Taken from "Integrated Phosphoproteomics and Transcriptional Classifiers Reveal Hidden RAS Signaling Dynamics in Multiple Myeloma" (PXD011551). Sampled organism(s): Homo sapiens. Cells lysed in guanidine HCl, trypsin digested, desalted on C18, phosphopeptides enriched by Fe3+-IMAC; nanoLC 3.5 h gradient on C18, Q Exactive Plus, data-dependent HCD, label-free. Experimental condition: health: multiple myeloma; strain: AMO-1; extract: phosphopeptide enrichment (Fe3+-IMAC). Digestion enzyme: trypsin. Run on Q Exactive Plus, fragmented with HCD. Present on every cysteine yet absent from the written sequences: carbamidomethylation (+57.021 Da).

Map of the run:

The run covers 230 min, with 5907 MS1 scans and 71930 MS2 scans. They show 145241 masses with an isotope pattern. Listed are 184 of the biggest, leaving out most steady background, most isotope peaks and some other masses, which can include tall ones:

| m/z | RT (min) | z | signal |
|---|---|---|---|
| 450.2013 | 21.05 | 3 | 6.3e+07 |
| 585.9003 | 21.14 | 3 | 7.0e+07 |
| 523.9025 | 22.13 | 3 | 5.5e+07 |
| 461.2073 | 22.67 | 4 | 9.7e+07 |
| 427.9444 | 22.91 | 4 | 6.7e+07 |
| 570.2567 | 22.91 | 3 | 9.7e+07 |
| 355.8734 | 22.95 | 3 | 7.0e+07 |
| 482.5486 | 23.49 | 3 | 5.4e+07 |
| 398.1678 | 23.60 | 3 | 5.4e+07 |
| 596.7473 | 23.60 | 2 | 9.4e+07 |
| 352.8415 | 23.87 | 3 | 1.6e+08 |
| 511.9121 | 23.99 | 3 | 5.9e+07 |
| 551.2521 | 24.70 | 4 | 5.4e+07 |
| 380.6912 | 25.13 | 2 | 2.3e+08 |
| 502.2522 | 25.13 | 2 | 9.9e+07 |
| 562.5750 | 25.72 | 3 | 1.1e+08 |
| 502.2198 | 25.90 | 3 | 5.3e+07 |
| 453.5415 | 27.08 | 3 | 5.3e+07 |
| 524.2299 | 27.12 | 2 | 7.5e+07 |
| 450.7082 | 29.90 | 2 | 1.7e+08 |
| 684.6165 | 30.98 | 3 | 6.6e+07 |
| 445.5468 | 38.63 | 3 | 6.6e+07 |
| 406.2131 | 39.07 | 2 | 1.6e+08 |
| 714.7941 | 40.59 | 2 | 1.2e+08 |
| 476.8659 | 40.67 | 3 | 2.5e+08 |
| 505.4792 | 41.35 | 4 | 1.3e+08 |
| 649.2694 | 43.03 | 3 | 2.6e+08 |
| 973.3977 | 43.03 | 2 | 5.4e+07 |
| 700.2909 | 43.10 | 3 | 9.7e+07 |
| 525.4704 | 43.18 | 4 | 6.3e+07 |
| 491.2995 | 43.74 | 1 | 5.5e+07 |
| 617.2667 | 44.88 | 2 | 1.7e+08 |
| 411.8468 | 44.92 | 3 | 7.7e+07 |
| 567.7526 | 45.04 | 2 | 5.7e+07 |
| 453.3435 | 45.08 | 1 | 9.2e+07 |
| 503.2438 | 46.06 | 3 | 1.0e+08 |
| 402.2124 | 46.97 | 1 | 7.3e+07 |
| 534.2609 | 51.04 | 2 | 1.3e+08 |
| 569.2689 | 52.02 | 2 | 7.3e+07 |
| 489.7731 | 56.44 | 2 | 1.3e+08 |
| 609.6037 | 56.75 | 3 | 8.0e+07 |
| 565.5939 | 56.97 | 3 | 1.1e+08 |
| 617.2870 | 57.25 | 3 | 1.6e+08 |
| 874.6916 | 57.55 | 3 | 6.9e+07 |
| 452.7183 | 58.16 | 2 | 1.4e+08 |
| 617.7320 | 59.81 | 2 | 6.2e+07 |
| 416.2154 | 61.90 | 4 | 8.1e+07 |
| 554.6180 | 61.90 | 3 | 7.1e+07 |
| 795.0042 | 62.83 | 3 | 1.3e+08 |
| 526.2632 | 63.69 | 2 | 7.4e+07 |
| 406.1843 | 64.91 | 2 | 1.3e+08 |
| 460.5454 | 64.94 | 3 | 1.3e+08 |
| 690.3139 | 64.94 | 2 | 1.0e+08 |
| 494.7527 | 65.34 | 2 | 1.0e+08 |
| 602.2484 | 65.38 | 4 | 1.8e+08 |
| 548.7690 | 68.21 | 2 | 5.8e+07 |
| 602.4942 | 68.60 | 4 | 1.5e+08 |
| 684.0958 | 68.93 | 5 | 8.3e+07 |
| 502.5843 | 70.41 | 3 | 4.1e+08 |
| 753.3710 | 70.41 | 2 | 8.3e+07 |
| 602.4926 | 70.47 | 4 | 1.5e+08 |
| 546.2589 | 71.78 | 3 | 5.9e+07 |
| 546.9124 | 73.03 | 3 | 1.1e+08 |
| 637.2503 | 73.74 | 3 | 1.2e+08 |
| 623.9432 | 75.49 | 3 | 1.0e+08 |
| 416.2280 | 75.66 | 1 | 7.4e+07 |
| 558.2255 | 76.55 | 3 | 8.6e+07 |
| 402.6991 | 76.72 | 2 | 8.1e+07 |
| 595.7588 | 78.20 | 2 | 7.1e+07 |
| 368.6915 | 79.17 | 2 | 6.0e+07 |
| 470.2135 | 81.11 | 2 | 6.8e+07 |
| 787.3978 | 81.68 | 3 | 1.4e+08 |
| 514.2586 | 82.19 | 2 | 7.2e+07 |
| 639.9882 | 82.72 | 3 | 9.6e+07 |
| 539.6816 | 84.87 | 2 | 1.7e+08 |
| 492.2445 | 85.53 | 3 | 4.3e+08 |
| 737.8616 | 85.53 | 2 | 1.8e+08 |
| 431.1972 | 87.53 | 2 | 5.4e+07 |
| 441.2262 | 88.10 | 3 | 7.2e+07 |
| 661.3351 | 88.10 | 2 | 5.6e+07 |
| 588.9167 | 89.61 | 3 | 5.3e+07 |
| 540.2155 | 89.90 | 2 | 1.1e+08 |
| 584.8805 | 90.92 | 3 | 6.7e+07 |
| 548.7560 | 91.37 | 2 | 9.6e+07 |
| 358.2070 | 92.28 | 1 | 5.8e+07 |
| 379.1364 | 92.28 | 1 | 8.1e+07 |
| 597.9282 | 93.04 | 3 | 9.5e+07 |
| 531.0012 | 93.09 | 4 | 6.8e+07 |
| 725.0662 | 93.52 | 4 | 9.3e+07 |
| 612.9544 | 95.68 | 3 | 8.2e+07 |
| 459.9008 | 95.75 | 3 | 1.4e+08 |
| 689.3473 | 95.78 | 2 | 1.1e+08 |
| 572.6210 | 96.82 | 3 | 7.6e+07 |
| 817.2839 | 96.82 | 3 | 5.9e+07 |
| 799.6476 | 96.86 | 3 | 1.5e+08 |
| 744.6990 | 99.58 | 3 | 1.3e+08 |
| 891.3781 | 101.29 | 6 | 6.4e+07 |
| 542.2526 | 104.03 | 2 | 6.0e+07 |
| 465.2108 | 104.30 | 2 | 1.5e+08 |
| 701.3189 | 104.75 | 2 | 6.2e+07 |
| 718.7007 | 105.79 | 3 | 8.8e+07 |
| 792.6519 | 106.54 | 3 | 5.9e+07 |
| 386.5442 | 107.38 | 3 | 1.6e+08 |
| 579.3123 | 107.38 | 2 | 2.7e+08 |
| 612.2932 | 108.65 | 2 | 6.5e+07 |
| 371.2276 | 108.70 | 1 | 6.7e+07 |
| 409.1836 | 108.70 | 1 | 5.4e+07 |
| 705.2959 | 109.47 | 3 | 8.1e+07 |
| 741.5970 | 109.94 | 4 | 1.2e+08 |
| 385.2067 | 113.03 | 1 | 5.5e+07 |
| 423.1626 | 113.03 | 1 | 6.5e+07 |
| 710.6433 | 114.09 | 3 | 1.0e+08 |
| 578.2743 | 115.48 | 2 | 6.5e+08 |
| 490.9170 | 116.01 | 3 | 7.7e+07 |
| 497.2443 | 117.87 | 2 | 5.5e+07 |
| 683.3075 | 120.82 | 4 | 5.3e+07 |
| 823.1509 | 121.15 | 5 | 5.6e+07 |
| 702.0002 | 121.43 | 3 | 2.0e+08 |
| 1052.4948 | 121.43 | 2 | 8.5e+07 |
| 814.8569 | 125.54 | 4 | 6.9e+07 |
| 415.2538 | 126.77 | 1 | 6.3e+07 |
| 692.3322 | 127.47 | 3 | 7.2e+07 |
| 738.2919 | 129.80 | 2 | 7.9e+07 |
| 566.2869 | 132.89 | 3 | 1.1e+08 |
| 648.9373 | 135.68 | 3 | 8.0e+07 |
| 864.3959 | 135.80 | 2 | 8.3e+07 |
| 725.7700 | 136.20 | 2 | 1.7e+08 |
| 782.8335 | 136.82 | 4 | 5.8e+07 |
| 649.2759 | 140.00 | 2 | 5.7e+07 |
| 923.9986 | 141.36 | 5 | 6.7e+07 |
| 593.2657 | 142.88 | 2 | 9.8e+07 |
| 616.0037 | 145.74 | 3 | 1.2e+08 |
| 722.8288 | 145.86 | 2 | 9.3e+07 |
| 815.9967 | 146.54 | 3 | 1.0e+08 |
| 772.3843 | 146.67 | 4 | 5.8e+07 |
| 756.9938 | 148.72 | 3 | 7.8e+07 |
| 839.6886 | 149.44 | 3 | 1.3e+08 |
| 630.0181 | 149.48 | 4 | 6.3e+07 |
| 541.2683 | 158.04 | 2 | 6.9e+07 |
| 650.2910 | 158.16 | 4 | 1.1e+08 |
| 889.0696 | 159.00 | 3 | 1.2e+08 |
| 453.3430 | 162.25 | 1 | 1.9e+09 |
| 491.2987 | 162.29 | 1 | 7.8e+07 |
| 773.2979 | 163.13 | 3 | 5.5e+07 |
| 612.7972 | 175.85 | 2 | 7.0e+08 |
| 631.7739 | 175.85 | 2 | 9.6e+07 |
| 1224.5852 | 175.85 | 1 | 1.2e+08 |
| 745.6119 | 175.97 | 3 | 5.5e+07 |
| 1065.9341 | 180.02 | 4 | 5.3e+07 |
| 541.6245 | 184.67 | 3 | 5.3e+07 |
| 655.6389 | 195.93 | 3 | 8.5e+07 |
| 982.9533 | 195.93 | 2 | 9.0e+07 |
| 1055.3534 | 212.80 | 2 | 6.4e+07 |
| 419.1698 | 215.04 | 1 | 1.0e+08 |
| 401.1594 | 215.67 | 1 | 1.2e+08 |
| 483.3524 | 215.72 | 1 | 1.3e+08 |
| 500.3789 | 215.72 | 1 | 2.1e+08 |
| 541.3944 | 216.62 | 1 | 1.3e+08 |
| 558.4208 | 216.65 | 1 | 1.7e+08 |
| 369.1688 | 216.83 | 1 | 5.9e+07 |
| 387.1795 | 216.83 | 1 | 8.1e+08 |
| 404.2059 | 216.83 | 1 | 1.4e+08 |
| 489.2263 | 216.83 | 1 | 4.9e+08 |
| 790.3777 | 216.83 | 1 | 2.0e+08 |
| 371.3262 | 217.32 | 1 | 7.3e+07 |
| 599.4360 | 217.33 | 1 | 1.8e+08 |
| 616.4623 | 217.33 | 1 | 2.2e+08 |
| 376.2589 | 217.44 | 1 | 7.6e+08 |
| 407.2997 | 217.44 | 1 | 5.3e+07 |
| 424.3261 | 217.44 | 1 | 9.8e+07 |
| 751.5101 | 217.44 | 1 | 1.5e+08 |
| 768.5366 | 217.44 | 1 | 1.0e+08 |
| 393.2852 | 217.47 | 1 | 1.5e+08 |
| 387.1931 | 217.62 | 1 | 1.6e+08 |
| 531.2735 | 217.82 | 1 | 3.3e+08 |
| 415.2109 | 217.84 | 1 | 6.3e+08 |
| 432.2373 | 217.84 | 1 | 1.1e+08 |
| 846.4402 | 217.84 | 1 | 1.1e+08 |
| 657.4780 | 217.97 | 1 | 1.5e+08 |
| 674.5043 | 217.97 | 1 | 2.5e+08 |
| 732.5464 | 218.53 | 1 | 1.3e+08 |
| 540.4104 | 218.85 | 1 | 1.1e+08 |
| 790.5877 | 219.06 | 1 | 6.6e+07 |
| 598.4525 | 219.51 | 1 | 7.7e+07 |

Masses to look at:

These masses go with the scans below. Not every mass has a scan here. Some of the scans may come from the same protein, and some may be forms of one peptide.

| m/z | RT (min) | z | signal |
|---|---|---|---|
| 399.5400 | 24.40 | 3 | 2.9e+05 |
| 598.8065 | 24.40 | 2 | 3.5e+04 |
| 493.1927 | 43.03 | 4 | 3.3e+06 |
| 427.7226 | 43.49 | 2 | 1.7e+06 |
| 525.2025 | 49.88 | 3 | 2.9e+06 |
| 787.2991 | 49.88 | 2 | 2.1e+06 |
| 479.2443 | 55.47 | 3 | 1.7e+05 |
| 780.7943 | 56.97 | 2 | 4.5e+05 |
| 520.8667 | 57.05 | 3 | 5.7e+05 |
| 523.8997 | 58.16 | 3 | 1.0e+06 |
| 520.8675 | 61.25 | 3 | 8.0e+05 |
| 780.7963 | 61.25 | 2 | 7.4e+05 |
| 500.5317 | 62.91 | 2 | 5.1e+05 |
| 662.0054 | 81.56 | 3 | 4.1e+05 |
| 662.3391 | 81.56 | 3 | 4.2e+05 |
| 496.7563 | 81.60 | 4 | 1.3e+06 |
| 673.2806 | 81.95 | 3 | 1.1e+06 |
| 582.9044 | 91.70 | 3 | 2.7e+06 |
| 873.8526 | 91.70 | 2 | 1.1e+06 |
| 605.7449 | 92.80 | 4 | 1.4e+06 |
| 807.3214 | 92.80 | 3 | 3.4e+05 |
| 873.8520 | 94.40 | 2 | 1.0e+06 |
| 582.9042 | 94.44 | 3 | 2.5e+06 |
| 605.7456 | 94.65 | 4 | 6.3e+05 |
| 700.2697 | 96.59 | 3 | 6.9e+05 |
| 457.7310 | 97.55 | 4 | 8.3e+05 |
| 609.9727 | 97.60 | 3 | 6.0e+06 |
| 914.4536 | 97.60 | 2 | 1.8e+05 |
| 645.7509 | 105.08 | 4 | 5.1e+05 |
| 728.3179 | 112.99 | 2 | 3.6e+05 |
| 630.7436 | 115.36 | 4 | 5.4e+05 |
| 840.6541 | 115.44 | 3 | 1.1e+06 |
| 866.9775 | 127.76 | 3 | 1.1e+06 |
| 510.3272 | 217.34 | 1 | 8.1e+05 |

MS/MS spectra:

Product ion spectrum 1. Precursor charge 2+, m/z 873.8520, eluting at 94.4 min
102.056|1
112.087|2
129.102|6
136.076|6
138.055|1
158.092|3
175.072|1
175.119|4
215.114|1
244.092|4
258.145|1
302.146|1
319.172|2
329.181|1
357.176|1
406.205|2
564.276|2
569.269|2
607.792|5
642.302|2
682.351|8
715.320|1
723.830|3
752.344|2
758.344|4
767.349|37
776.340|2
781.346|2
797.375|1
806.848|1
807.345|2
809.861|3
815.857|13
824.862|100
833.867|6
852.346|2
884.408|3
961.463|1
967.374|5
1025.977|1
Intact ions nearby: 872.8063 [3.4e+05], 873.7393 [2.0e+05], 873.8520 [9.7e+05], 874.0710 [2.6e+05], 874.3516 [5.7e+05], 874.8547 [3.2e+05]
Ranking:
  DSYS[Phospho]SSRSDLYSSGR (95%)
Source protein: RNA-binding motif protein, X chromosome (RBMX, P38159)
Assignments: 112.087 (imm. R-NH3); 136.076 (imm. Y); 158.092 (y1-NH3); 175.072 (a2); 175.119 (y1); 215.114 (y2-NH3); 302.146 (y3-NH3); 319.172 (y3); 406.205 (y4); 564.276 (y10^2+); 569.269 (y5); 607.792 (y11^2+); 642.302 (y12-H3PO4^2+); 682.351 (y6); 723.830 (y13-H3PO4^2+); 767.349 (y14-H3PO4^2+); 797.375 (y7); 824.862 (precursor-H3PO4^2+); 852.346 (b8-H3PO4); 884.408 (y8); 967.374 (b9-H3PO4)

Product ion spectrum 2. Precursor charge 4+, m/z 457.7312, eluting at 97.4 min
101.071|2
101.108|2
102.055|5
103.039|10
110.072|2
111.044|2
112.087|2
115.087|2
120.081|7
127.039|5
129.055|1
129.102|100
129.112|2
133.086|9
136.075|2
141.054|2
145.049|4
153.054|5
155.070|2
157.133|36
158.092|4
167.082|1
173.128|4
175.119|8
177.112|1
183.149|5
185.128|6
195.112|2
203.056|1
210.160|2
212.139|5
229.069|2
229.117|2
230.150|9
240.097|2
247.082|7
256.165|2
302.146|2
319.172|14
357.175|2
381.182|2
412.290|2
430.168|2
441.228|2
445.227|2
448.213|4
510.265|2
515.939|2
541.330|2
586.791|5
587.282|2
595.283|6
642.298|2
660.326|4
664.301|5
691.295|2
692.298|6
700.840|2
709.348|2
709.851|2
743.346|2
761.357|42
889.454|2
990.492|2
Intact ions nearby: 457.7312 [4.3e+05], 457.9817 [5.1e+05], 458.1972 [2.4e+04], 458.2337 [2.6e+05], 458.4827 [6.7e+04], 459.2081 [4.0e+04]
Ranking:
  AIKVEQATKPS[Phospho]FESGR (99%)
Source protein: RNA-binding motif protein, X chromosome (RBMX, P38159)
Assignments: 101.071 (imm. Q); 101.108 (imm. K); 102.055 (imm. E); 112.087 (imm. R-NH3); 120.081 (imm. F); 129.112 (imm. R); 157.133 (a2); 158.092 (y1-NH3); 175.119 (y1); 185.128 (b2); 302.146 (y3-NH3); 319.172 (y3); 357.175 (int VEQ); 381.182 (y7-H3PO4^2+); 412.290 (b4); 430.168 (y7^2+); 445.227 (y8-H3PO4^2+); 448.213 (y4); 541.330 (b5); 595.283 (y5); 664.301 (y6-H3PO4); 709.348 (y13-H3PO4^2+); 709.851 (y13-H3PO4^2+ isotope); 761.357 (y7-H3PO4); 889.454 (y8-H3PO4); 990.492 (y9-H3PO4)

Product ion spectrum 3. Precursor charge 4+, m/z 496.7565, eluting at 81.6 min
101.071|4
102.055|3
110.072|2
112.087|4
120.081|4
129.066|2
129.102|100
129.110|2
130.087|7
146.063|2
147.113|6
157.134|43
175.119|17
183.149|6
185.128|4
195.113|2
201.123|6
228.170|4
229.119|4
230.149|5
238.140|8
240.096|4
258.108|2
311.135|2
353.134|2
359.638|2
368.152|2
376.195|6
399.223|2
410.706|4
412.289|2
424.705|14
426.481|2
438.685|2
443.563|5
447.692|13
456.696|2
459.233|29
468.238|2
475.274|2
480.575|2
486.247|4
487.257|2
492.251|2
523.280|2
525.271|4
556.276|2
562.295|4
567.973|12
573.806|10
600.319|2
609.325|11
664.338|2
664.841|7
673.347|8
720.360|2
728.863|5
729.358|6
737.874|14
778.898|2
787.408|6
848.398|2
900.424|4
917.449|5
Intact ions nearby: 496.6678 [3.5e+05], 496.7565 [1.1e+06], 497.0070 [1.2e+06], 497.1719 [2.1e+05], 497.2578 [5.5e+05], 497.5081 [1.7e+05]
Relative to scan 2, the neutral mass is about 156.10 Da heavier. Shared peaks include that scan's b2, b4 and y1. Shifted by that mass: that scan's y3 to 475.274 (y4 here).
Ranking:
  AIKVEQATKPS[Phospho]FESGRR (99%)
Source protein: RNA-binding motif protein, X chromosome (RBMX, P38159)
Assignments: 101.071 (imm. Q); 102.055 (imm. E); 112.087 (imm. R-NH3); 120.081 (imm. F); 130.087 (y3^3+); 157.134 (a2); 175.119 (y1); 185.128 (b2); 201.123 (int VE-CO); 228.170 (int KV); 229.119 (int VE); 230.149 (int TK); 238.140 (y4^2+); 240.096 (int EQ-H2O); 258.108 (int EQ); 376.195 (y6^2+); 410.706 (y7-H3PO4^2+); 412.289 (b4); 459.233 (y8-H3PO4^2+); 475.274 (y4); 492.251 (precursor-H2O^4+); 523.280 (y9-H3PO4^2+); 573.806 (y10-H3PO4^2+); 609.325 (y11-H3PO4^2+); 673.347 (y12-H3PO4^2+); 737.874 (y13-H3PO4^2+); 787.408 (y14-H3PO4^2+)

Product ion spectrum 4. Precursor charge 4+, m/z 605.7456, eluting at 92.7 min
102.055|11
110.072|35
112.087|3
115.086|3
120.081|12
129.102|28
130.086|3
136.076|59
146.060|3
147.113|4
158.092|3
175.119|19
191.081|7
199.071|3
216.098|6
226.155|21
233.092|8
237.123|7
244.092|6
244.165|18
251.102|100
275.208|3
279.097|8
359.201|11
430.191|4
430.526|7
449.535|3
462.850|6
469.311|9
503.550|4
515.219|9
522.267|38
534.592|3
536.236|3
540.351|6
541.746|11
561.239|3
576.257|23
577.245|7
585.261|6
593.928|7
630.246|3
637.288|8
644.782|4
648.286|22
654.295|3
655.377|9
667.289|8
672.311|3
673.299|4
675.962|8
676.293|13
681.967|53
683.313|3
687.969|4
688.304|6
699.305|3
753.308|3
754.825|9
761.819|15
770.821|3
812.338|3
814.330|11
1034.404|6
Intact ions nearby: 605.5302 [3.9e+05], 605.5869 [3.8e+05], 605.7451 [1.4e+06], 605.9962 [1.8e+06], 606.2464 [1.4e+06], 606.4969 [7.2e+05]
Ranking:
  DYTYRDYGHS[Phospho]SSRDDYPSR (85%)
  DYTYRDYGHSS[Phospho]SRDDYPSR (10%)
  DYTYRDYGHSSS[Phospho]RDDYPSR (5%)
Positional isomers that this scan does not fully resolve.
Source protein: RNA-binding motif protein, X chromosome (RBMX, P38159) (or a close relative)
Assignments, assuming the first: 110.072 (imm. H); 112.087 (imm. R-NH3); 136.076 (imm. Y); 158.092 (y1-NH3); 175.119 (y1); 251.102 (a2); 279.097 (b2); 359.201 (y3); 462.850 (y11^3+); 522.267 (y4); 541.746 (y9^2+); 576.257 (y10-H3PO4^2+); 577.245 (b9-H2O^2+); 637.288 (y5); 644.782 (y11-H3PO4^2+); 673.299 (y12-H3PO4^2+); 699.305 (b5); 754.825 (y13-H3PO4^2+); 812.338 (y14-H3PO4^2+); 814.330 (b6); 1034.404 (b8)

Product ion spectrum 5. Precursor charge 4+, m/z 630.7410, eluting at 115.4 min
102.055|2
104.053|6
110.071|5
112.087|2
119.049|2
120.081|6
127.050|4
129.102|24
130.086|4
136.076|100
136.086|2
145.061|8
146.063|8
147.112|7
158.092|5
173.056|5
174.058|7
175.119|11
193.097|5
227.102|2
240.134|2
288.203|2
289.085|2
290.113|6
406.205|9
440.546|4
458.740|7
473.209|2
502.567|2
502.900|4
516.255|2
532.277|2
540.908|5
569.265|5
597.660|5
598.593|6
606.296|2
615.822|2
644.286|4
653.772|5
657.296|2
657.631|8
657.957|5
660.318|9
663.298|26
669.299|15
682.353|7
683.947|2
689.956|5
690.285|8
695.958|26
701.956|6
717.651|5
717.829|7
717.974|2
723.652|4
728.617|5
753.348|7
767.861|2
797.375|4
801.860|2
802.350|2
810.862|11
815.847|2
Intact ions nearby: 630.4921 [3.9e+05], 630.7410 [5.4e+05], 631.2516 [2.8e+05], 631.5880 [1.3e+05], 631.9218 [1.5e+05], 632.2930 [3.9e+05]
Ranking: not identified

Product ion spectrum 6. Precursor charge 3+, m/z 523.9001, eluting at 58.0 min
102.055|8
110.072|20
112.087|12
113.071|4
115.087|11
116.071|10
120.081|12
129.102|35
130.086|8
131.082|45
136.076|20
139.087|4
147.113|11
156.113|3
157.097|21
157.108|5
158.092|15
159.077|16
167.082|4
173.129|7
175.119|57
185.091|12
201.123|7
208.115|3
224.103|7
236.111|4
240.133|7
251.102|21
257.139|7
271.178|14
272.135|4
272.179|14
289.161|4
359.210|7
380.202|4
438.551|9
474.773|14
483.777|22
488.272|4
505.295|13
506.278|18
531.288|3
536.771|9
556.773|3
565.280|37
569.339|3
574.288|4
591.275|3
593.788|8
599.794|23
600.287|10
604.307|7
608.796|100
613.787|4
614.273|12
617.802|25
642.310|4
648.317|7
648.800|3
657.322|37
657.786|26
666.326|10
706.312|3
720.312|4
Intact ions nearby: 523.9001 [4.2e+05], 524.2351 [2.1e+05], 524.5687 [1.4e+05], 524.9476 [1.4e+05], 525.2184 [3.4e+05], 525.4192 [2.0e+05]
Ranking:
  SAPSGPVRSSS[Phospho]GMGGR (50%)
  SAPSGPVRSS[Phospho]SGMGGR (25%)
  SAPSGPVRS[Phospho]SSGMGGR (10%)
Positional isomers that this scan does not fully resolve.
Source protein: RNA-binding motif protein, X chromosome (RBMX, P38159)
Assignments, assuming the first: 112.087 (imm. R-NH3); 131.082 (a2); 157.097 (int PS-CO); 157.108 (y1-H2O); 158.092 (y1-NH3); 159.077 (b2); 167.082 (int PS-H2O); 175.119 (y1); 185.091 (int PS); 272.135 (y3-NH3); 289.161 (y3); 536.771 (y11-H3PO4^2+); 565.280 (y12-H3PO4^2+); 608.796 (y13-H3PO4^2+); 614.273 (y12^2+); 657.322 (y14-H3PO4^2+); 657.786 (y13^2+); 706.312 (y14^2+); 720.312 (y8-H3PO4)

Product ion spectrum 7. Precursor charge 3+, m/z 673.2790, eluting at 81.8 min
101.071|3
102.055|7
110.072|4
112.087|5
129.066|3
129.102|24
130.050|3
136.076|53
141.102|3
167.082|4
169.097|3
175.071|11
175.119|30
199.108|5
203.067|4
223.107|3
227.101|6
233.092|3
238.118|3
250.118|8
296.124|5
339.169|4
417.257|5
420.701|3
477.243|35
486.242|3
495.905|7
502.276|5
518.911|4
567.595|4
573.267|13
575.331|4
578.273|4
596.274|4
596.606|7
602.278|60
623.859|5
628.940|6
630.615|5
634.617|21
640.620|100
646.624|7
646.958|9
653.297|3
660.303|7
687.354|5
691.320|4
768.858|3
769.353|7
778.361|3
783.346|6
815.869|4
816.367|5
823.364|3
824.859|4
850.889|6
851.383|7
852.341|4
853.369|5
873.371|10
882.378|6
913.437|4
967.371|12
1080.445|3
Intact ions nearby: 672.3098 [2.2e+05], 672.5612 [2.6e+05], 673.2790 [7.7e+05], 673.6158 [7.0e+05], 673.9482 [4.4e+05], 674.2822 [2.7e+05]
Ranking:
  DSYSS[Phospho]SRSDLYSSGRDR (40%)
  DSYSSS[Phospho]RSDLYSSGRDR (30%)
  DSYS[Phospho]SSRSDLYSSGRDR (15%)
  DSYSSSRS[Phospho]DLYSSGRDR (5%)
Positional isomers that this scan does not fully resolve.
Source protein: RNA-binding motif protein, X chromosome (RBMX, P38159)
Assignments, assuming the first: 112.087 (imm. R-NH3); 136.076 (imm. Y); 175.071 (a2); 175.119 (y1); 203.067 (b2); 339.169 (y6^2+); 420.701 (y7^2+); 477.243 (y8^2+); 486.242 (y4-NH3); 578.273 (y10^2+); 640.620 (precursor-H3PO4^3+); 660.303 (y6-NH3); 691.320 (y12-NH3^2+); 783.346 (y13^2+); 823.364 (y7-NH3); 852.341 (b8-H3PO4); 873.371 (b16-H3PO4^2+); 967.371 (b9-H3PO4)

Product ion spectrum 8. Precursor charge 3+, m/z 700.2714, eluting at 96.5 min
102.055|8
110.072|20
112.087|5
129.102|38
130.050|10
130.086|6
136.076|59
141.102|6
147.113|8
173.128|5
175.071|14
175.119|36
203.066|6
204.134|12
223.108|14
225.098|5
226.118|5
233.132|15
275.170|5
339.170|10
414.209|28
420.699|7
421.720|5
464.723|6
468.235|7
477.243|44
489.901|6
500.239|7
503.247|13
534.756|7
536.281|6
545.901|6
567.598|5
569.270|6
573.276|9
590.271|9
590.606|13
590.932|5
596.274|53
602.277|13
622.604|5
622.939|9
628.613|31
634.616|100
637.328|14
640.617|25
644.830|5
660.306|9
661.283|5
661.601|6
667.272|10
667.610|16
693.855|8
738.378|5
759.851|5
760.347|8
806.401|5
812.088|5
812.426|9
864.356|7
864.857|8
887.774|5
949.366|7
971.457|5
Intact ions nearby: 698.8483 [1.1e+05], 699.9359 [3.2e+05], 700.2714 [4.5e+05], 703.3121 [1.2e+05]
Ranking:
  DSYS[Phospho]SSRS[Phospho]DLYSSGRDR via the M+1 peak (20%)
  DSYSS[Phospho]SRS[Phospho]DLYSSGRDR via the M+1 peak (20%)
  DSYSSS[Phospho]RS[Phospho]DLYSSGRDR via the M+1 peak (15%)
  DSY[Phospho]SSSRS[Phospho]DLYSSGRDR via the M+1 peak (10%)
Positional isomers that this scan does not fully resolve.
Source protein: RNA-binding motif protein, X chromosome (RBMX, P38159), if the peptide is right
Assignments, assuming the first: 112.087 (imm. R-NH3); 136.076 (imm. Y); 175.071 (a2); 175.119 (y1); 203.066 (b2); 339.170 (y6^2+); 420.699 (y7^2+); 468.235 (y8-H2O^2+); 477.243 (y8^2+); 534.756 (y9^2+); 569.270 (y10-H3PO4^2+); 573.276 (y5-NH3); 660.306 (y6-NH3); 667.272 (precursor-H3PO4^3+); 667.610 (precursor-H3PO4^3+ isotope)

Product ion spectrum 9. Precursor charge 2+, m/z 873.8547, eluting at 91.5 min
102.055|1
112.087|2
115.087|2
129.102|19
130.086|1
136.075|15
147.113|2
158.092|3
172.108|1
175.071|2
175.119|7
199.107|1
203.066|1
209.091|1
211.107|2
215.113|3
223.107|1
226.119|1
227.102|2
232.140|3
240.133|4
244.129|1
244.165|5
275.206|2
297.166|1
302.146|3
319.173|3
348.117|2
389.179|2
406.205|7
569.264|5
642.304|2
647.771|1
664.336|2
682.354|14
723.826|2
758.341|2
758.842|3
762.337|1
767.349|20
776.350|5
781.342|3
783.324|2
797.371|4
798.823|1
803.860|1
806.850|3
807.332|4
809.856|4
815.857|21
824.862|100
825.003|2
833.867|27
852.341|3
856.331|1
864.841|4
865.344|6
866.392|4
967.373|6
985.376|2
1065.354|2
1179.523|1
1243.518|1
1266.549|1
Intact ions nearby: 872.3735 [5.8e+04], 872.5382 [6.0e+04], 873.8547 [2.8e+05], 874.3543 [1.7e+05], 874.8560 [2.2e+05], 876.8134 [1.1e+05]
Same precursor as scan 1, but 3 min earlier. A modification may sit on another residue here, which would move the fragments between the two sites. The peaks in common include scan 1's y1, y3, y4, y5, y6 and y7.
Ranking:
  DSYSSSRS[Phospho]DLYSSGR (95%)
Source protein: RNA-binding motif protein, X chromosome (RBMX, P38159)
Assignments: 112.087 (imm. R-NH3); 136.075 (imm. Y); 158.092 (y1-NH3); 175.071 (a2); 175.119 (y1); 203.066 (b2); 215.113 (y2-NH3); 232.140 (y2); 302.146 (y3-NH3); 319.173 (y3); 348.117 (b3-H2O); 389.179 (y4-NH3); 406.205 (y4); 569.264 (y5); 642.304 (y12-H3PO4^2+); 647.771 (y11^2+); 664.336 (y6-H2O); 682.354 (y6); 723.826 (y13-H3PO4^2+); 767.349 (y14-H3PO4^2+); 783.324 (b7); 797.371 (y7); 807.332 (y14-H2O^2+); 824.862 (precursor-H3PO4^2+); 852.341 (b8-H3PO4); 864.841 (precursor-H2O^2+); 865.344 (precursor-NH3^2+); 866.392 (y8-H3PO4); 967.373 (b9-H3PO4); 1065.354 (b9); 1243.518 (b11-H3PO4)

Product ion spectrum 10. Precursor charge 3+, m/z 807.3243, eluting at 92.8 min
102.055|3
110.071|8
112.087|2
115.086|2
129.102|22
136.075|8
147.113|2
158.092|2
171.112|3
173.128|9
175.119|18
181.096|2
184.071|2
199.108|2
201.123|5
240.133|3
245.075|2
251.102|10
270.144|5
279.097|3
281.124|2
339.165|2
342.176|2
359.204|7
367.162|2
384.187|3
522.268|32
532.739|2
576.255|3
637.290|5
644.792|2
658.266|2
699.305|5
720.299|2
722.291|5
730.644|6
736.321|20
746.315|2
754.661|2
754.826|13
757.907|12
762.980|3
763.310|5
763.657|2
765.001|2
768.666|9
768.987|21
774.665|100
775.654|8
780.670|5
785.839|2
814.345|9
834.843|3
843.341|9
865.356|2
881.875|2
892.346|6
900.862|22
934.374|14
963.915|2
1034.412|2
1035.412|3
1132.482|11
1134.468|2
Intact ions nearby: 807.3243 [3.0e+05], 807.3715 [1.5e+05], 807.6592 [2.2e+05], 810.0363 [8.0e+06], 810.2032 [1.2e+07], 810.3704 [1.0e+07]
Ranking:
  DYTYRDYGHSS[Phospho]SRDDYPSR (50%)
  DYTYRDYGHSSS[Phospho]RDDYPSR (35%)
  DYTYRDYGHS[Phospho]SSRDDYPSR (15%)
Positional isomers that this scan does not fully resolve.
Source protein: RNA-binding motif protein, X chromosome (RBMX, P38159) (or a close relative)
Assignments, assuming the first: 110.071 (imm. H); 112.087 (imm. R-NH3); 136.075 (imm. Y); 158.092 (y1-NH3); 175.119 (y1); 251.102 (a2); 279.097 (b2); 342.176 (y3-NH3); 359.204 (y3); 522.268 (y4); 532.739 (y9-H3PO4^2+); 576.255 (y10-H3PO4^2+); 637.290 (y5); 644.792 (y11-H3PO4^2+); 699.305 (b5); 722.291 (y12^2+); 754.826 (y13-H3PO4^2+); 768.987 (y18^3+); 774.665 (precursor-H3PO4^3+); 785.839 (b13-H3PO4^2+); 814.345 (b6); 843.341 (b14-H3PO4^2+); 892.346 (b14^2+); 900.862 (b15-H3PO4^2+); 1034.412 (b8)

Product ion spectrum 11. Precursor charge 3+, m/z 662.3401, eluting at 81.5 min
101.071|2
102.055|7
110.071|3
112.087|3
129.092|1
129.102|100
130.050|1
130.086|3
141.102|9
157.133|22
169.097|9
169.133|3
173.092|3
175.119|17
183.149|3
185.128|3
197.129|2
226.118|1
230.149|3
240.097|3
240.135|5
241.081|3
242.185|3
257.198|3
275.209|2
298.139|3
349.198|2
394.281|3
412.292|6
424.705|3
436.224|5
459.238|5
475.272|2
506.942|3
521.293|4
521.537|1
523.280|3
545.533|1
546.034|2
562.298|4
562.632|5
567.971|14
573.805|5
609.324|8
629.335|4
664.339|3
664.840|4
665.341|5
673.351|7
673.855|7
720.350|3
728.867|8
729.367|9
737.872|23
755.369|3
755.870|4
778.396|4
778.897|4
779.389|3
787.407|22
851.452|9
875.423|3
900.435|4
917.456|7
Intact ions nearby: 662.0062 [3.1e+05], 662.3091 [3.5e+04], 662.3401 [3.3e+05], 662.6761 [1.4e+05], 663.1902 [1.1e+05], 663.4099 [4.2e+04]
Ranking:
  AIKVEQATKPS[Phospho]FESGRR via the M+1 peak (95%)
  AIKVEQATKPSFES[Phospho]GRR via the M+1 peak (5%)
Positional isomers that this scan does not fully resolve.
Source protein: RNA-binding motif protein, X chromosome (RBMX, P38159)
Assignments, assuming the first: 101.071 (imm. Q); 102.055 (imm. E); 112.087 (imm. R-NH3); 157.133 (a2); 175.119 (y1); 185.128 (b2); 394.281 (b4-H2O); 412.292 (b4); 475.272 (y4); 523.280 (y9-H3PO4^2+); 573.805 (y10-H3PO4^2+); 609.324 (y11-H3PO4^2+); 673.351 (y12-H3PO4^2+); 673.855 (y12-H3PO4^2+ isotope); 737.872 (y13-H3PO4^2+); 755.369 (b13^2+); 755.870 (b13^2+ isotope); 787.407 (y14-H3PO4^2+); 851.452 (y15-H3PO4^2+); 900.435 (y15^2+); 917.456 (y8-H3PO4)

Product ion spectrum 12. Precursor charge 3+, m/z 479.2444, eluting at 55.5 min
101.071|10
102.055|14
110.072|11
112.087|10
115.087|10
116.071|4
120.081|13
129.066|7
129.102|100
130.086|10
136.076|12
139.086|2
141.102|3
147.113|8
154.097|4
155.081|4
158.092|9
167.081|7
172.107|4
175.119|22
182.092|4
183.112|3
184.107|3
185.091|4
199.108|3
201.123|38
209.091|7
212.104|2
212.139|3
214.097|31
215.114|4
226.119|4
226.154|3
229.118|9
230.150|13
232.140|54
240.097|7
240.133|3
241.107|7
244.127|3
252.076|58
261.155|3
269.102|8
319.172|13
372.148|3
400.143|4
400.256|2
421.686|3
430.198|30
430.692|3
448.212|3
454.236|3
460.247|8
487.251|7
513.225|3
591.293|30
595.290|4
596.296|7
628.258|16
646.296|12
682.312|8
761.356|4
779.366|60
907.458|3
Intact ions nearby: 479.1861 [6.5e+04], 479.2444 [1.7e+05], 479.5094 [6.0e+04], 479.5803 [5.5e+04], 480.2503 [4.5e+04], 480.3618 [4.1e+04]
Against scan 2, the neutral mass is about 392.18 Da lighter. Recurring here: scan 2's y1, y3, y4 and y5.
Ranking:
  VEQATKPSFESGR (99%)
Source protein: RNA-binding motif protein, X chromosome (RBMX, P38159)
Assignments: 101.071 (imm. Q); 102.055 (imm. E); 112.087 (imm. R-NH3); 120.081 (imm. F); 158.092 (y1-NH3); 175.119 (y1); 201.123 (a2); 215.114 (y2-NH3); 229.118 (b2); 232.140 (y2); 319.172 (y3); 430.198 (y4-H2O); 448.212 (y4); 454.236 (y8^2+); 595.290 (y5); 682.312 (y6); 761.356 (y7-H2O); 779.366 (y7); 907.458 (y8)

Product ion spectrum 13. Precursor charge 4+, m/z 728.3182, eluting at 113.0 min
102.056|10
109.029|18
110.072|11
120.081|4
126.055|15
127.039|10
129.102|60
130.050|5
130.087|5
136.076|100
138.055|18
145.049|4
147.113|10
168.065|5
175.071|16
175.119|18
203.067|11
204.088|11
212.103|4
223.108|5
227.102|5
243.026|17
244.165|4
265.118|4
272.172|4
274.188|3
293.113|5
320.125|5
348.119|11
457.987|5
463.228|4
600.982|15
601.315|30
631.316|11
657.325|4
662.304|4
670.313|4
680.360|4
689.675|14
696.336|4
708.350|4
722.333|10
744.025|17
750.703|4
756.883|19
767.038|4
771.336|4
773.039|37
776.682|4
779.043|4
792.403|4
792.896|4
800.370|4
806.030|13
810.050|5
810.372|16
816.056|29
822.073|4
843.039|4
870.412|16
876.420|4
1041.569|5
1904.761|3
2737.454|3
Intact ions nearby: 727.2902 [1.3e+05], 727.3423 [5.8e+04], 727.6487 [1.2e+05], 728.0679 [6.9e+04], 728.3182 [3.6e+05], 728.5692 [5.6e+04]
Ranking:
  DSYESY[Phospho]GNSRSAPPTRGPPPSYGGSSR via the M+1 peak (30%)
  DSYES[Phospho]YGNSRSAPPTRGPPPSYGGSSR via the M+1 peak (30%)
  DSYESYGNSRS[Phospho]APPTRGPPPSYGGSSR via the M+1 peak (10%)
  DSYESYGNS[Phospho]RSAPPTRGPPPSYGGSSR via the M+1 peak (10%)
Positional isomers that this scan does not fully resolve.
Source protein: RNA-binding motif protein, X chromosome (RBMX, P38159)
Assignments, assuming the first: 102.056 (imm. E); 136.076 (imm. Y); 175.071 (a2); 175.119 (y1); 203.067 (b2); 223.108 (y5-H2O^2+); 348.119 (b3-H2O); 463.228 (y5); 708.350 (y14^2+); 756.883 (y15^2+); 776.682 (y22^3+); 792.403 (y16^2+); 810.372 (y8)

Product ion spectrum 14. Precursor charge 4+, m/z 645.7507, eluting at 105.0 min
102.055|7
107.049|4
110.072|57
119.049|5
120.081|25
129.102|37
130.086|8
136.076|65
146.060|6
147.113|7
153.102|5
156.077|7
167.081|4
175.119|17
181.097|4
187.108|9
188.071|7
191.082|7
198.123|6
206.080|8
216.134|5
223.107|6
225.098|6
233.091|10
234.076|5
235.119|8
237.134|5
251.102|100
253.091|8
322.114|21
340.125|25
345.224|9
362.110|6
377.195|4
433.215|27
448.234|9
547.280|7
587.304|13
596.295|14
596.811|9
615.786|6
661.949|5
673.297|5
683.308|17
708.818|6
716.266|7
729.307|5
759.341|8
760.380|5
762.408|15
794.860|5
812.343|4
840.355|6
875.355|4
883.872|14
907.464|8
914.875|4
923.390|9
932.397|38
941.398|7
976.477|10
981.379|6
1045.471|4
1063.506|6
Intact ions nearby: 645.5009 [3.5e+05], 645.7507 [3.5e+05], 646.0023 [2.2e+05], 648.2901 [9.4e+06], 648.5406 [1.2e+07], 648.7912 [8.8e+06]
Ranking:
  DYSDHPSGGSYRDS[Phospho]YESYGNSR via the M+1 peak (45%)
  DYSDHPSGGS[Phospho]YRDSYESYGNSR via the M+1 peak (35%)
  DYSDHPS[Phospho]GGSYRDSYESYGNSR via the M+1 peak (5%)
Positional isomers that this scan does not fully resolve.
Source protein: RNA-binding motif protein, X chromosome (RBMX, P38159) (or a close relative)
Assignments, assuming the first: 102.055 (imm. E); 110.072 (imm. H); 136.076 (imm. Y); 175.119 (y1); 225.098 (int DH-CO); 235.119 (int HP); 251.102 (a2); 253.091 (int DH); 322.114 (int SDH-H2O); 340.125 (int SDH); 433.215 (y4); 683.308 (y6); 716.266 (b18^3+); 812.343 (y7); 840.355 (y15-H3PO4^2+); 883.872 (y16-H3PO4^2+); 932.397 (y17-H3PO4^2+); 981.379 (y17^2+)

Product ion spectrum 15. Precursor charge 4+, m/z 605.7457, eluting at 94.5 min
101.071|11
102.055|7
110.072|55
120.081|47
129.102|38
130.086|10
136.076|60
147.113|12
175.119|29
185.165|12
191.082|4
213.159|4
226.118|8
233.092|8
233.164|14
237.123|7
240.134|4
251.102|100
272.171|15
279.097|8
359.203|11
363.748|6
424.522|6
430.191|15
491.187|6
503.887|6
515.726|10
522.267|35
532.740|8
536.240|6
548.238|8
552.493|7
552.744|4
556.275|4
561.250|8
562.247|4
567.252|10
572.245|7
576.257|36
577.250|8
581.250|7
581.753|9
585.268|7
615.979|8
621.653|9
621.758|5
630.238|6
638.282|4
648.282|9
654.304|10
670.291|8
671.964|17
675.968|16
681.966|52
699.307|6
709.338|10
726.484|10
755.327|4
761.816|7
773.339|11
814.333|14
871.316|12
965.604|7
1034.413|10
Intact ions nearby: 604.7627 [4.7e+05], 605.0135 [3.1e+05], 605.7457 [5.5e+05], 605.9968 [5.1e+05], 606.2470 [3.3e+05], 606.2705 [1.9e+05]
Same precursor as scan 4, but 2 min later. A modification may sit on another residue here, which would move the fragments between the two sites. Shared peaks include scan 4's b2, b5, b6, b8, y1, y3 and y4.
Ranking:
  DYTYRDYGHSS[Phospho]SRDDYPSR (50%)
  DYTYRDYGHSSS[Phospho]RDDYPSR (40%)
  DYTYRDYGHS[Phospho]SSRDDYPSR (5%)
Positional isomers that this scan does not fully resolve.
Source protein: RNA-binding motif protein, X chromosome (RBMX, P38159) (or a close relative)
Assignments, assuming the first: 110.072 (imm. H); 136.076 (imm. Y); 175.119 (y1); 251.102 (a2); 279.097 (b2); 359.203 (y3); 522.267 (y4); 532.740 (y9-H3PO4^2+); 576.257 (y10-H3PO4^2+); 581.250 (precursor-H3PO4^4+); 699.307 (b5); 814.333 (b6); 1034.413 (b8)

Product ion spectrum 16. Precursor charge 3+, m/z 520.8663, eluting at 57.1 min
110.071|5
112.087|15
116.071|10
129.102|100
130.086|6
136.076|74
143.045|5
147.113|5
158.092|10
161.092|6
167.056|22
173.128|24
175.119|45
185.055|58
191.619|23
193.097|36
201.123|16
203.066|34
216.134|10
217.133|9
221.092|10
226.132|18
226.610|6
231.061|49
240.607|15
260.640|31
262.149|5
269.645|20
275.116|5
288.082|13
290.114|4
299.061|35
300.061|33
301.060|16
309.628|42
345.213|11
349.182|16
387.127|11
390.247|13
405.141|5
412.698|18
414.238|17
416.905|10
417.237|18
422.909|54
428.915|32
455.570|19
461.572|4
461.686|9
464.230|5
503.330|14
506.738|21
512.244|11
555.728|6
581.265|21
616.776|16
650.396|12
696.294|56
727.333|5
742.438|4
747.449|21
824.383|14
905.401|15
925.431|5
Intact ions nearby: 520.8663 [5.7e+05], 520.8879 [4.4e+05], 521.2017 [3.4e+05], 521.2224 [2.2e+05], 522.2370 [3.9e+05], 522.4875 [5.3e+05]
Ranking:
  DDGYSTKDS[Phospho]YSSR (99%)
Source protein: RNA-binding motif protein, X chromosome (RBMX, P38159) (or a close relative)
Assignments: 112.087 (imm. R-NH3); 136.076 (imm. Y); 158.092 (y1-NH3); 175.119 (y1); 203.066 (a2); 231.061 (b2); 262.149 (y2); 288.082 (b3); 349.182 (y3); 412.698 (y7-H3PO4^2+); 461.686 (y7^2+); 506.738 (y9-H3PO4^2+); 512.244 (y4); 555.728 (y9^2+); 581.265 (y5-H3PO4); 616.776 (y11-H3PO4^2+); 696.294 (y6-H3PO4); 824.383 (y7-H3PO4); 925.431 (y8-H3PO4)

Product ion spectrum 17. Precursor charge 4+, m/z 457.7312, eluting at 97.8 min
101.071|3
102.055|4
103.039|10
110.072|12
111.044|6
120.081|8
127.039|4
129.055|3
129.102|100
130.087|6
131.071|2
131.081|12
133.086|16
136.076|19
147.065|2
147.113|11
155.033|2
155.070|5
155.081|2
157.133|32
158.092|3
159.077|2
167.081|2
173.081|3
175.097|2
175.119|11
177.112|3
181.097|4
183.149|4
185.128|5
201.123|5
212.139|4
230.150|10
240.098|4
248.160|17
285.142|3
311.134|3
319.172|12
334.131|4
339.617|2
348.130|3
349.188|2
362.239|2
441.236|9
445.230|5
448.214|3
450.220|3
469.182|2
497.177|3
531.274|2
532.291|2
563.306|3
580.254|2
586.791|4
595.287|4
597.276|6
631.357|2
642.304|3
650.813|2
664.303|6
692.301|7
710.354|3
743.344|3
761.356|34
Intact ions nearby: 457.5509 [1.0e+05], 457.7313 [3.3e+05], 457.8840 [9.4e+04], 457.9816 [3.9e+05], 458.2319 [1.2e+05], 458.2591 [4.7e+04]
The same precursor as scan 2 and at about the same time. Shared peaks include that scan's b2, y1, y3, y4 and y5.
Ranking:
  AIKVEQATKPS[Phospho]FESGR (98%)
Source protein: RNA-binding motif protein, X chromosome (RBMX, P38159)
Assignments: 101.071 (imm. Q); 102.055 (imm. E); 120.081 (imm. F); 157.133 (a2); 158.092 (y1-NH3); 175.119 (y1); 185.128 (b2); 319.172 (y3); 445.230 (y8-H3PO4^2+); 448.214 (y4); 531.274 (y10-H3PO4^2+); 580.254 (y10^2+); 595.287 (y5); 664.303 (y6-H3PO4); 761.356 (y7-H3PO4)

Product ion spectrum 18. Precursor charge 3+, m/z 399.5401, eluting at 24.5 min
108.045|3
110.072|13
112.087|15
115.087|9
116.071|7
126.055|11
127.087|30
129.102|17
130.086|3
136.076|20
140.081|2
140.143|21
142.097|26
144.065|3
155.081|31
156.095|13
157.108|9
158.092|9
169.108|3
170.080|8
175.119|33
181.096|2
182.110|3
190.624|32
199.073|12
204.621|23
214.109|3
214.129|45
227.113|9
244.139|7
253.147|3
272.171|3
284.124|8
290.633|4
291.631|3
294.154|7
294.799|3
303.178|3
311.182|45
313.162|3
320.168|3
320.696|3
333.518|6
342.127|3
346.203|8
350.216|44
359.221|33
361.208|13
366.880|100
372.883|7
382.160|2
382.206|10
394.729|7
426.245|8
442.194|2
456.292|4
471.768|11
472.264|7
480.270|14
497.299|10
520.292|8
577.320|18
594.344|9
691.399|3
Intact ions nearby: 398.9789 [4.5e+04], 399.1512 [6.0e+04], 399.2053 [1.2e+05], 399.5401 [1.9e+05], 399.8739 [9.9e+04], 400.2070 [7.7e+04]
Ranking:
  RGPPPPPRS[Phospho]R (99%)
Source protein: RNA-binding motif protein, X chromosome (RBMX, P38159)
Assignments: 112.087 (imm. R-NH3); 156.095 (b3^2+); 157.108 (y1-H2O); 158.092 (y1-NH3); 175.119 (y1); 204.621 (b4^2+); 214.129 (b2); 244.139 (y2-H3PO4); 253.147 (b5^2+); 294.154 (b3-NH3); 311.182 (b3); 346.203 (y6-H3PO4^2+); 366.880 (precursor-H3PO4^3+); 394.729 (y7-H3PO4^2+); 471.768 (y9-H3PO4^2+); 594.344 (y5-H3PO4); 691.399 (y6-H3PO4)

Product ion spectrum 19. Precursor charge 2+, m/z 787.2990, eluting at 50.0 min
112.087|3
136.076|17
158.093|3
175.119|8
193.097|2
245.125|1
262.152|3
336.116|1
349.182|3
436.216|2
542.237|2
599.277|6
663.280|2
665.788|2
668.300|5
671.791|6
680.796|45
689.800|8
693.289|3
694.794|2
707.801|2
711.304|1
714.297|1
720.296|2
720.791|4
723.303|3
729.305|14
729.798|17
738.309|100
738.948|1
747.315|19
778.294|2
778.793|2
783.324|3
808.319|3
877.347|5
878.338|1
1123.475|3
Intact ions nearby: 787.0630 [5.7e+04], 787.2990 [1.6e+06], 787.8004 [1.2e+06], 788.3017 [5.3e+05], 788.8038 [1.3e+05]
Ranking:
  DGYGGSRDS[Phospho]YSSSR (99%)
Source protein: RNA-binding motif protein, X chromosome (RBMX, P38159) (or a close relative)
Assignments: 112.087 (imm. R-NH3); 136.076 (imm. Y); 158.093 (y1-NH3); 175.119 (y1); 245.125 (y2-NH3); 262.152 (y2); 336.116 (b3); 349.182 (y3); 436.216 (y4); 542.237 (y10-H3PO4^2+); 599.277 (y5); 668.300 (y6-H3PO4); 680.796 (y13-H3PO4^2+); 693.289 (b7); 720.791 (y13-H2O^2+); 729.798 (y13^2+); 738.309 (precursor-H3PO4^2+); 778.294 (precursor-H2O^2+); 778.793 (precursor-NH3^2+); 783.324 (y7-H3PO4); 808.319 (b8); 877.347 (b9-H3PO4)

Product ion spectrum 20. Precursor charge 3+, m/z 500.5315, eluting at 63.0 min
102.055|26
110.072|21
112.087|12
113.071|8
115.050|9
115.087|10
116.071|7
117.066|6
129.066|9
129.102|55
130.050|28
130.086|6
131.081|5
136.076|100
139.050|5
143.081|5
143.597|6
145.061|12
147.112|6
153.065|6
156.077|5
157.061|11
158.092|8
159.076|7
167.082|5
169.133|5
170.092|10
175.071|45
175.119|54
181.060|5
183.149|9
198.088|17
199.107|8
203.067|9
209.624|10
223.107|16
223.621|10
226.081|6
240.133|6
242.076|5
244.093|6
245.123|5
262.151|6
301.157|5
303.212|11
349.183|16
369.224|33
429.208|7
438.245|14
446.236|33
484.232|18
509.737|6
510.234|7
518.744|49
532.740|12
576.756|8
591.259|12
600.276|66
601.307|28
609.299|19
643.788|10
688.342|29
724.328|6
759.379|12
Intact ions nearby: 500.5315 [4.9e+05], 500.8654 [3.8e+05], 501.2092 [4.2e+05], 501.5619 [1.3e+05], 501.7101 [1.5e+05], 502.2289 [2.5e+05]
Ranking:
  DSYS[Phospho]SRDYPSSR (95%)
Source protein: RNA-binding motif protein, X chromosome (RBMX, P38159) (or a close relative)
Assignments: 112.087 (imm. R-NH3); 136.076 (imm. Y); 158.092 (y1-NH3); 175.071 (a2); 175.119 (y1); 203.067 (b2); 223.621 (y4^2+); 245.123 (y2-NH3); 262.151 (y2); 349.183 (y3); 429.208 (y4-NH3); 446.236 (y4); 484.232 (y8^2+); 518.744 (y9-H3PO4^2+); 600.276 (y10-H3PO4^2+); 609.299 (y5); 643.788 (y11-H3PO4^2+); 724.328 (y6)

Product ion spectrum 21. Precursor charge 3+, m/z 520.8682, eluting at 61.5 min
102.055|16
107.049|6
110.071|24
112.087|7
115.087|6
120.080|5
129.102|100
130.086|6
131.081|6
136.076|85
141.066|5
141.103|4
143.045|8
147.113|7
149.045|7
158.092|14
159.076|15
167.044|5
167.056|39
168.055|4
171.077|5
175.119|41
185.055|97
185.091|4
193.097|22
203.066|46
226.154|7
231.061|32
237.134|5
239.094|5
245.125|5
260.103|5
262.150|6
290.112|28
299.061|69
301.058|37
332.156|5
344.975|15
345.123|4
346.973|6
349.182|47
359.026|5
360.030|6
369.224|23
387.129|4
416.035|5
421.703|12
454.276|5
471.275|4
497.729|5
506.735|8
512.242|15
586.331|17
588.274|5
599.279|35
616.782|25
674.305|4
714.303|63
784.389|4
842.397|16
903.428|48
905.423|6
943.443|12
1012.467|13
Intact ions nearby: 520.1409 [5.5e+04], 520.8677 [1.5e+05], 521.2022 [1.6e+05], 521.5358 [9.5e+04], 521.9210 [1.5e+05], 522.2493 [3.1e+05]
The same precursor as scan 16, but 4 min later. A modification may sit on another residue here, which would move the fragments between the two sites. Shared peaks include that scan's b2, y1, y2, y3 and y4.
Ranking:
  DDGYS[Phospho]TKDSYSSR (98%)
Source protein: RNA-binding motif protein, X chromosome (RBMX, P38159) (or a close relative)
Assignments: 112.087 (imm. R-NH3); 136.076 (imm. Y); 158.092 (y1-NH3); 175.119 (y1); 203.066 (a2); 231.061 (b2); 245.125 (y2-NH3); 262.150 (y2); 332.156 (y3-NH3); 349.182 (y3); 421.703 (y7^2+); 506.735 (y9-H3PO4^2+); 512.242 (y4); 588.274 (y10-H3PO4^2+); 599.279 (y5); 616.782 (y11-H3PO4^2+); 714.303 (y6); 842.397 (y7); 943.443 (y8); 1012.467 (y9-H3PO4)

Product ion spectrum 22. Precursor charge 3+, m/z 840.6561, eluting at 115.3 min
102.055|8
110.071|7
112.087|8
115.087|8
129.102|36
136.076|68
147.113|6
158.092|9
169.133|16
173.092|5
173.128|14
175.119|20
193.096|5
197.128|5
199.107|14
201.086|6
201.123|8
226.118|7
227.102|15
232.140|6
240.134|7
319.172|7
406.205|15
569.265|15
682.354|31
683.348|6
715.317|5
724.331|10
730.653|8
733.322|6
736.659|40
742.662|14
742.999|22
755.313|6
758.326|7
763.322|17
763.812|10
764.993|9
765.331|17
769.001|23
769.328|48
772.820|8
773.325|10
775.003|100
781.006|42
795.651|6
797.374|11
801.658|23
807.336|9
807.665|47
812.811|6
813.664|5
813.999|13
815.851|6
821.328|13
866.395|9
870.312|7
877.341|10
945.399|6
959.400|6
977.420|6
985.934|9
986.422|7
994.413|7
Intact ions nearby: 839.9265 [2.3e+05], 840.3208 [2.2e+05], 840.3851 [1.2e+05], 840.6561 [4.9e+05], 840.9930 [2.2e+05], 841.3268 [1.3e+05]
Ranking:
  DGYGGSRDS[Phospho]YSSSRS[Phospho]DLYSSGR via the M+1 peak (20%)
  DGYGGSRDSYS[Phospho]SSRS[Phospho]DLYSSGR via the M+1 peak (10%)
  DGYGGSRDSY[Phospho]SSSRS[Phospho]DLYSSGR via the M+1 peak (10%)
  DGYGGSRDSYSSS[Phospho]RS[Phospho]DLYSSGR via the M+1 peak (5%)
Positional isomers that this scan does not fully resolve.
Source protein: RNA-binding motif protein, X chromosome (RBMX, P38159), if the peptide is right
Assignments, assuming the first: 112.087 (imm. R-NH3); 136.076 (imm. Y); 158.092 (y1-NH3); 175.119 (y1); 232.140 (y2); 319.172 (y3); 406.205 (y4); 569.265 (y5); 682.354 (y6); 763.812 (y13-H2O^2+); 772.820 (y13^2+); 773.325 (y13^2+ isotope); 797.374 (y7); 807.336 (y14-H3PO4^2+); 807.665 (precursor-H3PO4^3+); 812.811 (b15-H3PO4^2+); 866.395 (y8-H3PO4); 870.312 (b16-H3PO4^2+); 877.341 (b9-H3PO4); 986.422 (y17-H3PO4^2+)

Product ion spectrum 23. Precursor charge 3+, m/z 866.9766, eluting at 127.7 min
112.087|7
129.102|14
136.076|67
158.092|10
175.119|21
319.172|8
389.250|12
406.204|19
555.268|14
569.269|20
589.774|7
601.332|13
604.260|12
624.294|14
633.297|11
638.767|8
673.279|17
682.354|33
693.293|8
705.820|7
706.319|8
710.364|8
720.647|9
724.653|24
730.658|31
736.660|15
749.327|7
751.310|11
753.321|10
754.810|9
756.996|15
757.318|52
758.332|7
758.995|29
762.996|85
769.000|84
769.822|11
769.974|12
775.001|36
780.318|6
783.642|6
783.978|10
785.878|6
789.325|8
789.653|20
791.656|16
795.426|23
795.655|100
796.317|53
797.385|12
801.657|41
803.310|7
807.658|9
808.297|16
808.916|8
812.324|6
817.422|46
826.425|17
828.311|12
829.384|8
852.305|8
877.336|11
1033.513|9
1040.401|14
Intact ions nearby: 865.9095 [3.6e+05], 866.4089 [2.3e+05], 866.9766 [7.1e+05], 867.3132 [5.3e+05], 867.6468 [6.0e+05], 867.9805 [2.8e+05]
Ranking:
  DGYGGSRDS[Phospho]YSS[Phospho]S[Phospho]RSDLYSSGR (35%)
  DGYGGSRDSYS[Phospho]S[Phospho]SRS[Phospho]DLYSSGR (25%)
  DGYGGSRDSYS[Phospho]S[Phospho]S[Phospho]RSDLYSSGR (10%)
  DGYGGS[Phospho]RDSYSS[Phospho]S[Phospho]RSDLYSSGR (10%)
Positional isomers that this scan does not fully resolve.
Source protein: RNA-binding motif protein, X chromosome (RBMX, P38159), if the peptide is right
Assignments, assuming the first: 112.087 (imm. R-NH3); 136.076 (imm. Y); 158.092 (y1-NH3); 175.119 (y1); 319.172 (y3); 406.204 (y4); 555.268 (y10-H3PO4^2+); 569.269 (y5); 604.260 (y10^2+); 638.767 (y11-H3PO4^2+); 682.354 (y6); 693.293 (b7); 797.385 (y7); 877.336 (b9-H3PO4); 1040.401 (b10-H3PO4)

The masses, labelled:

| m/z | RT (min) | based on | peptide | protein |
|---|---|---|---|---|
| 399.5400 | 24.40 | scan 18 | RGPPPPPRS[Phospho]R | RBMX |
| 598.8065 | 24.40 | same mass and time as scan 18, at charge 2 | RGPPPPPRS[Phospho]R | RBMX |
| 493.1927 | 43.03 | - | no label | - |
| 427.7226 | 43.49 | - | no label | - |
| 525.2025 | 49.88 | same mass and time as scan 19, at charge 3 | DGYGGSRDS[Phospho]YSSSR | RBMX (or a close relative) |
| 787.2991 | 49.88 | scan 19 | DGYGGSRDS[Phospho]YSSSR | RBMX (or a close relative) |
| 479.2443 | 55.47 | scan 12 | VEQATKPSFESGR | RBMX |
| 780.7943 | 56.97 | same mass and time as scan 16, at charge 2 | DDGYSTKDS[Phospho]YSSR | RBMX (or a close relative) |
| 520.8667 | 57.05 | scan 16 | DDGYSTKDS[Phospho]YSSR | RBMX (or a close relative) |
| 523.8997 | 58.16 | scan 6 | SAPSGPVRSSS[Phospho]GMGGR (site uncertain) | RBMX |
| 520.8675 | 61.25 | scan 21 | DDGYS[Phospho]TKDSYSSR | RBMX (or a close relative) |
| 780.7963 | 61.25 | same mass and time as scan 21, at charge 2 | DDGYS[Phospho]TKDSYSSR | RBMX (or a close relative) |
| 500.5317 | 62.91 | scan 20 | DSYS[Phospho]SRDYPSSR | RBMX (or a close relative) |
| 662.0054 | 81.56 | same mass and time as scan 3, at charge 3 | AIKVEQATKPS[Phospho]FESGRR | RBMX |
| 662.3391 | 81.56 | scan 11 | AIKVEQATKPS[Phospho]FESGRR via the M+1 peak (site uncertain) | RBMX |
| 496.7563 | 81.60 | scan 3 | AIKVEQATKPS[Phospho]FESGRR | RBMX |
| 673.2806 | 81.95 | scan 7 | DSYSS[Phospho]SRSDLYSSGRDR (site uncertain) | RBMX |
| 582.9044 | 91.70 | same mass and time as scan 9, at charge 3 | DSYSSSRS[Phospho]DLYSSGR | RBMX |
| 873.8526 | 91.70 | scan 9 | DSYSSSRS[Phospho]DLYSSGR | RBMX |
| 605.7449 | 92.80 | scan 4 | DYTYRDYGHS[Phospho]SSRDDYPSR (site uncertain) | RBMX (or a close relative) |
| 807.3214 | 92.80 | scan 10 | DYTYRDYGHSS[Phospho]SRDDYPSR (site uncertain) | RBMX (or a close relative) |
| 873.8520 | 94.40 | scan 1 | DSYS[Phospho]SSRSDLYSSGR | RBMX |
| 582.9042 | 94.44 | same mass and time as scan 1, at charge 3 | DSYS[Phospho]SSRSDLYSSGR | RBMX |
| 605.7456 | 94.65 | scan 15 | DYTYRDYGHSS[Phospho]SRDDYPSR (site uncertain) | RBMX (or a close relative) |
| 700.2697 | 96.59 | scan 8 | DSYS[Phospho]SSRS[Phospho]DLYSSGRDR via the M+1 peak (only a guess) | RBMX, if the peptide is right |
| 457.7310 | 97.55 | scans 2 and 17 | AIKVEQATKPS[Phospho]FESGR | RBMX |
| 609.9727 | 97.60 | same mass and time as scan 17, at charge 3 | AIKVEQATKPS[Phospho]FESGR | RBMX |
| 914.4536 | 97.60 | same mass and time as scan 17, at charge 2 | AIKVEQATKPS[Phospho]FESGR | RBMX |
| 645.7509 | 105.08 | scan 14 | DYSDHPSGGSYRDS[Phospho]YESYGNSR via the M+1 peak (site uncertain) | RBMX (or a close relative) |
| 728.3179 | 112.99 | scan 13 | DSYESY[Phospho]GNSRSAPPTRGPPPSYGGSSR via the M+1 peak (site uncertain) | RBMX |
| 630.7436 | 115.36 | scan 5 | no label | - |
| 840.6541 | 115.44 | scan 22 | DGYGGSRDS[Phospho]YSSSRS[Phospho]DLYSSGR via the M+1 peak (only a guess) | RBMX, if the peptide is right |
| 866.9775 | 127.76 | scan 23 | DGYGGSRDS[Phospho]YSS[Phospho]S[Phospho]RSDLYSSGR (only a guess) | RBMX, if the peptide is right |
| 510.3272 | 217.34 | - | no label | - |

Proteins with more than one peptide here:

- Scans 1, 2, 3, 4, 6, 7, 9, 10, 11, 12, 13, 14, 15, 16, 17, 18, 19, 20 and 21: 13 peptides of RNA-binding motif protein, X chromosome (RBMX, P38159). These scans cover residues 78-103, 165-180, 211-229, 240-258, 271-309 and 318-341 of its 391 residues. 5 of the peptides could also come from a close relative. Scans 8, 22 and 23 may belong here too.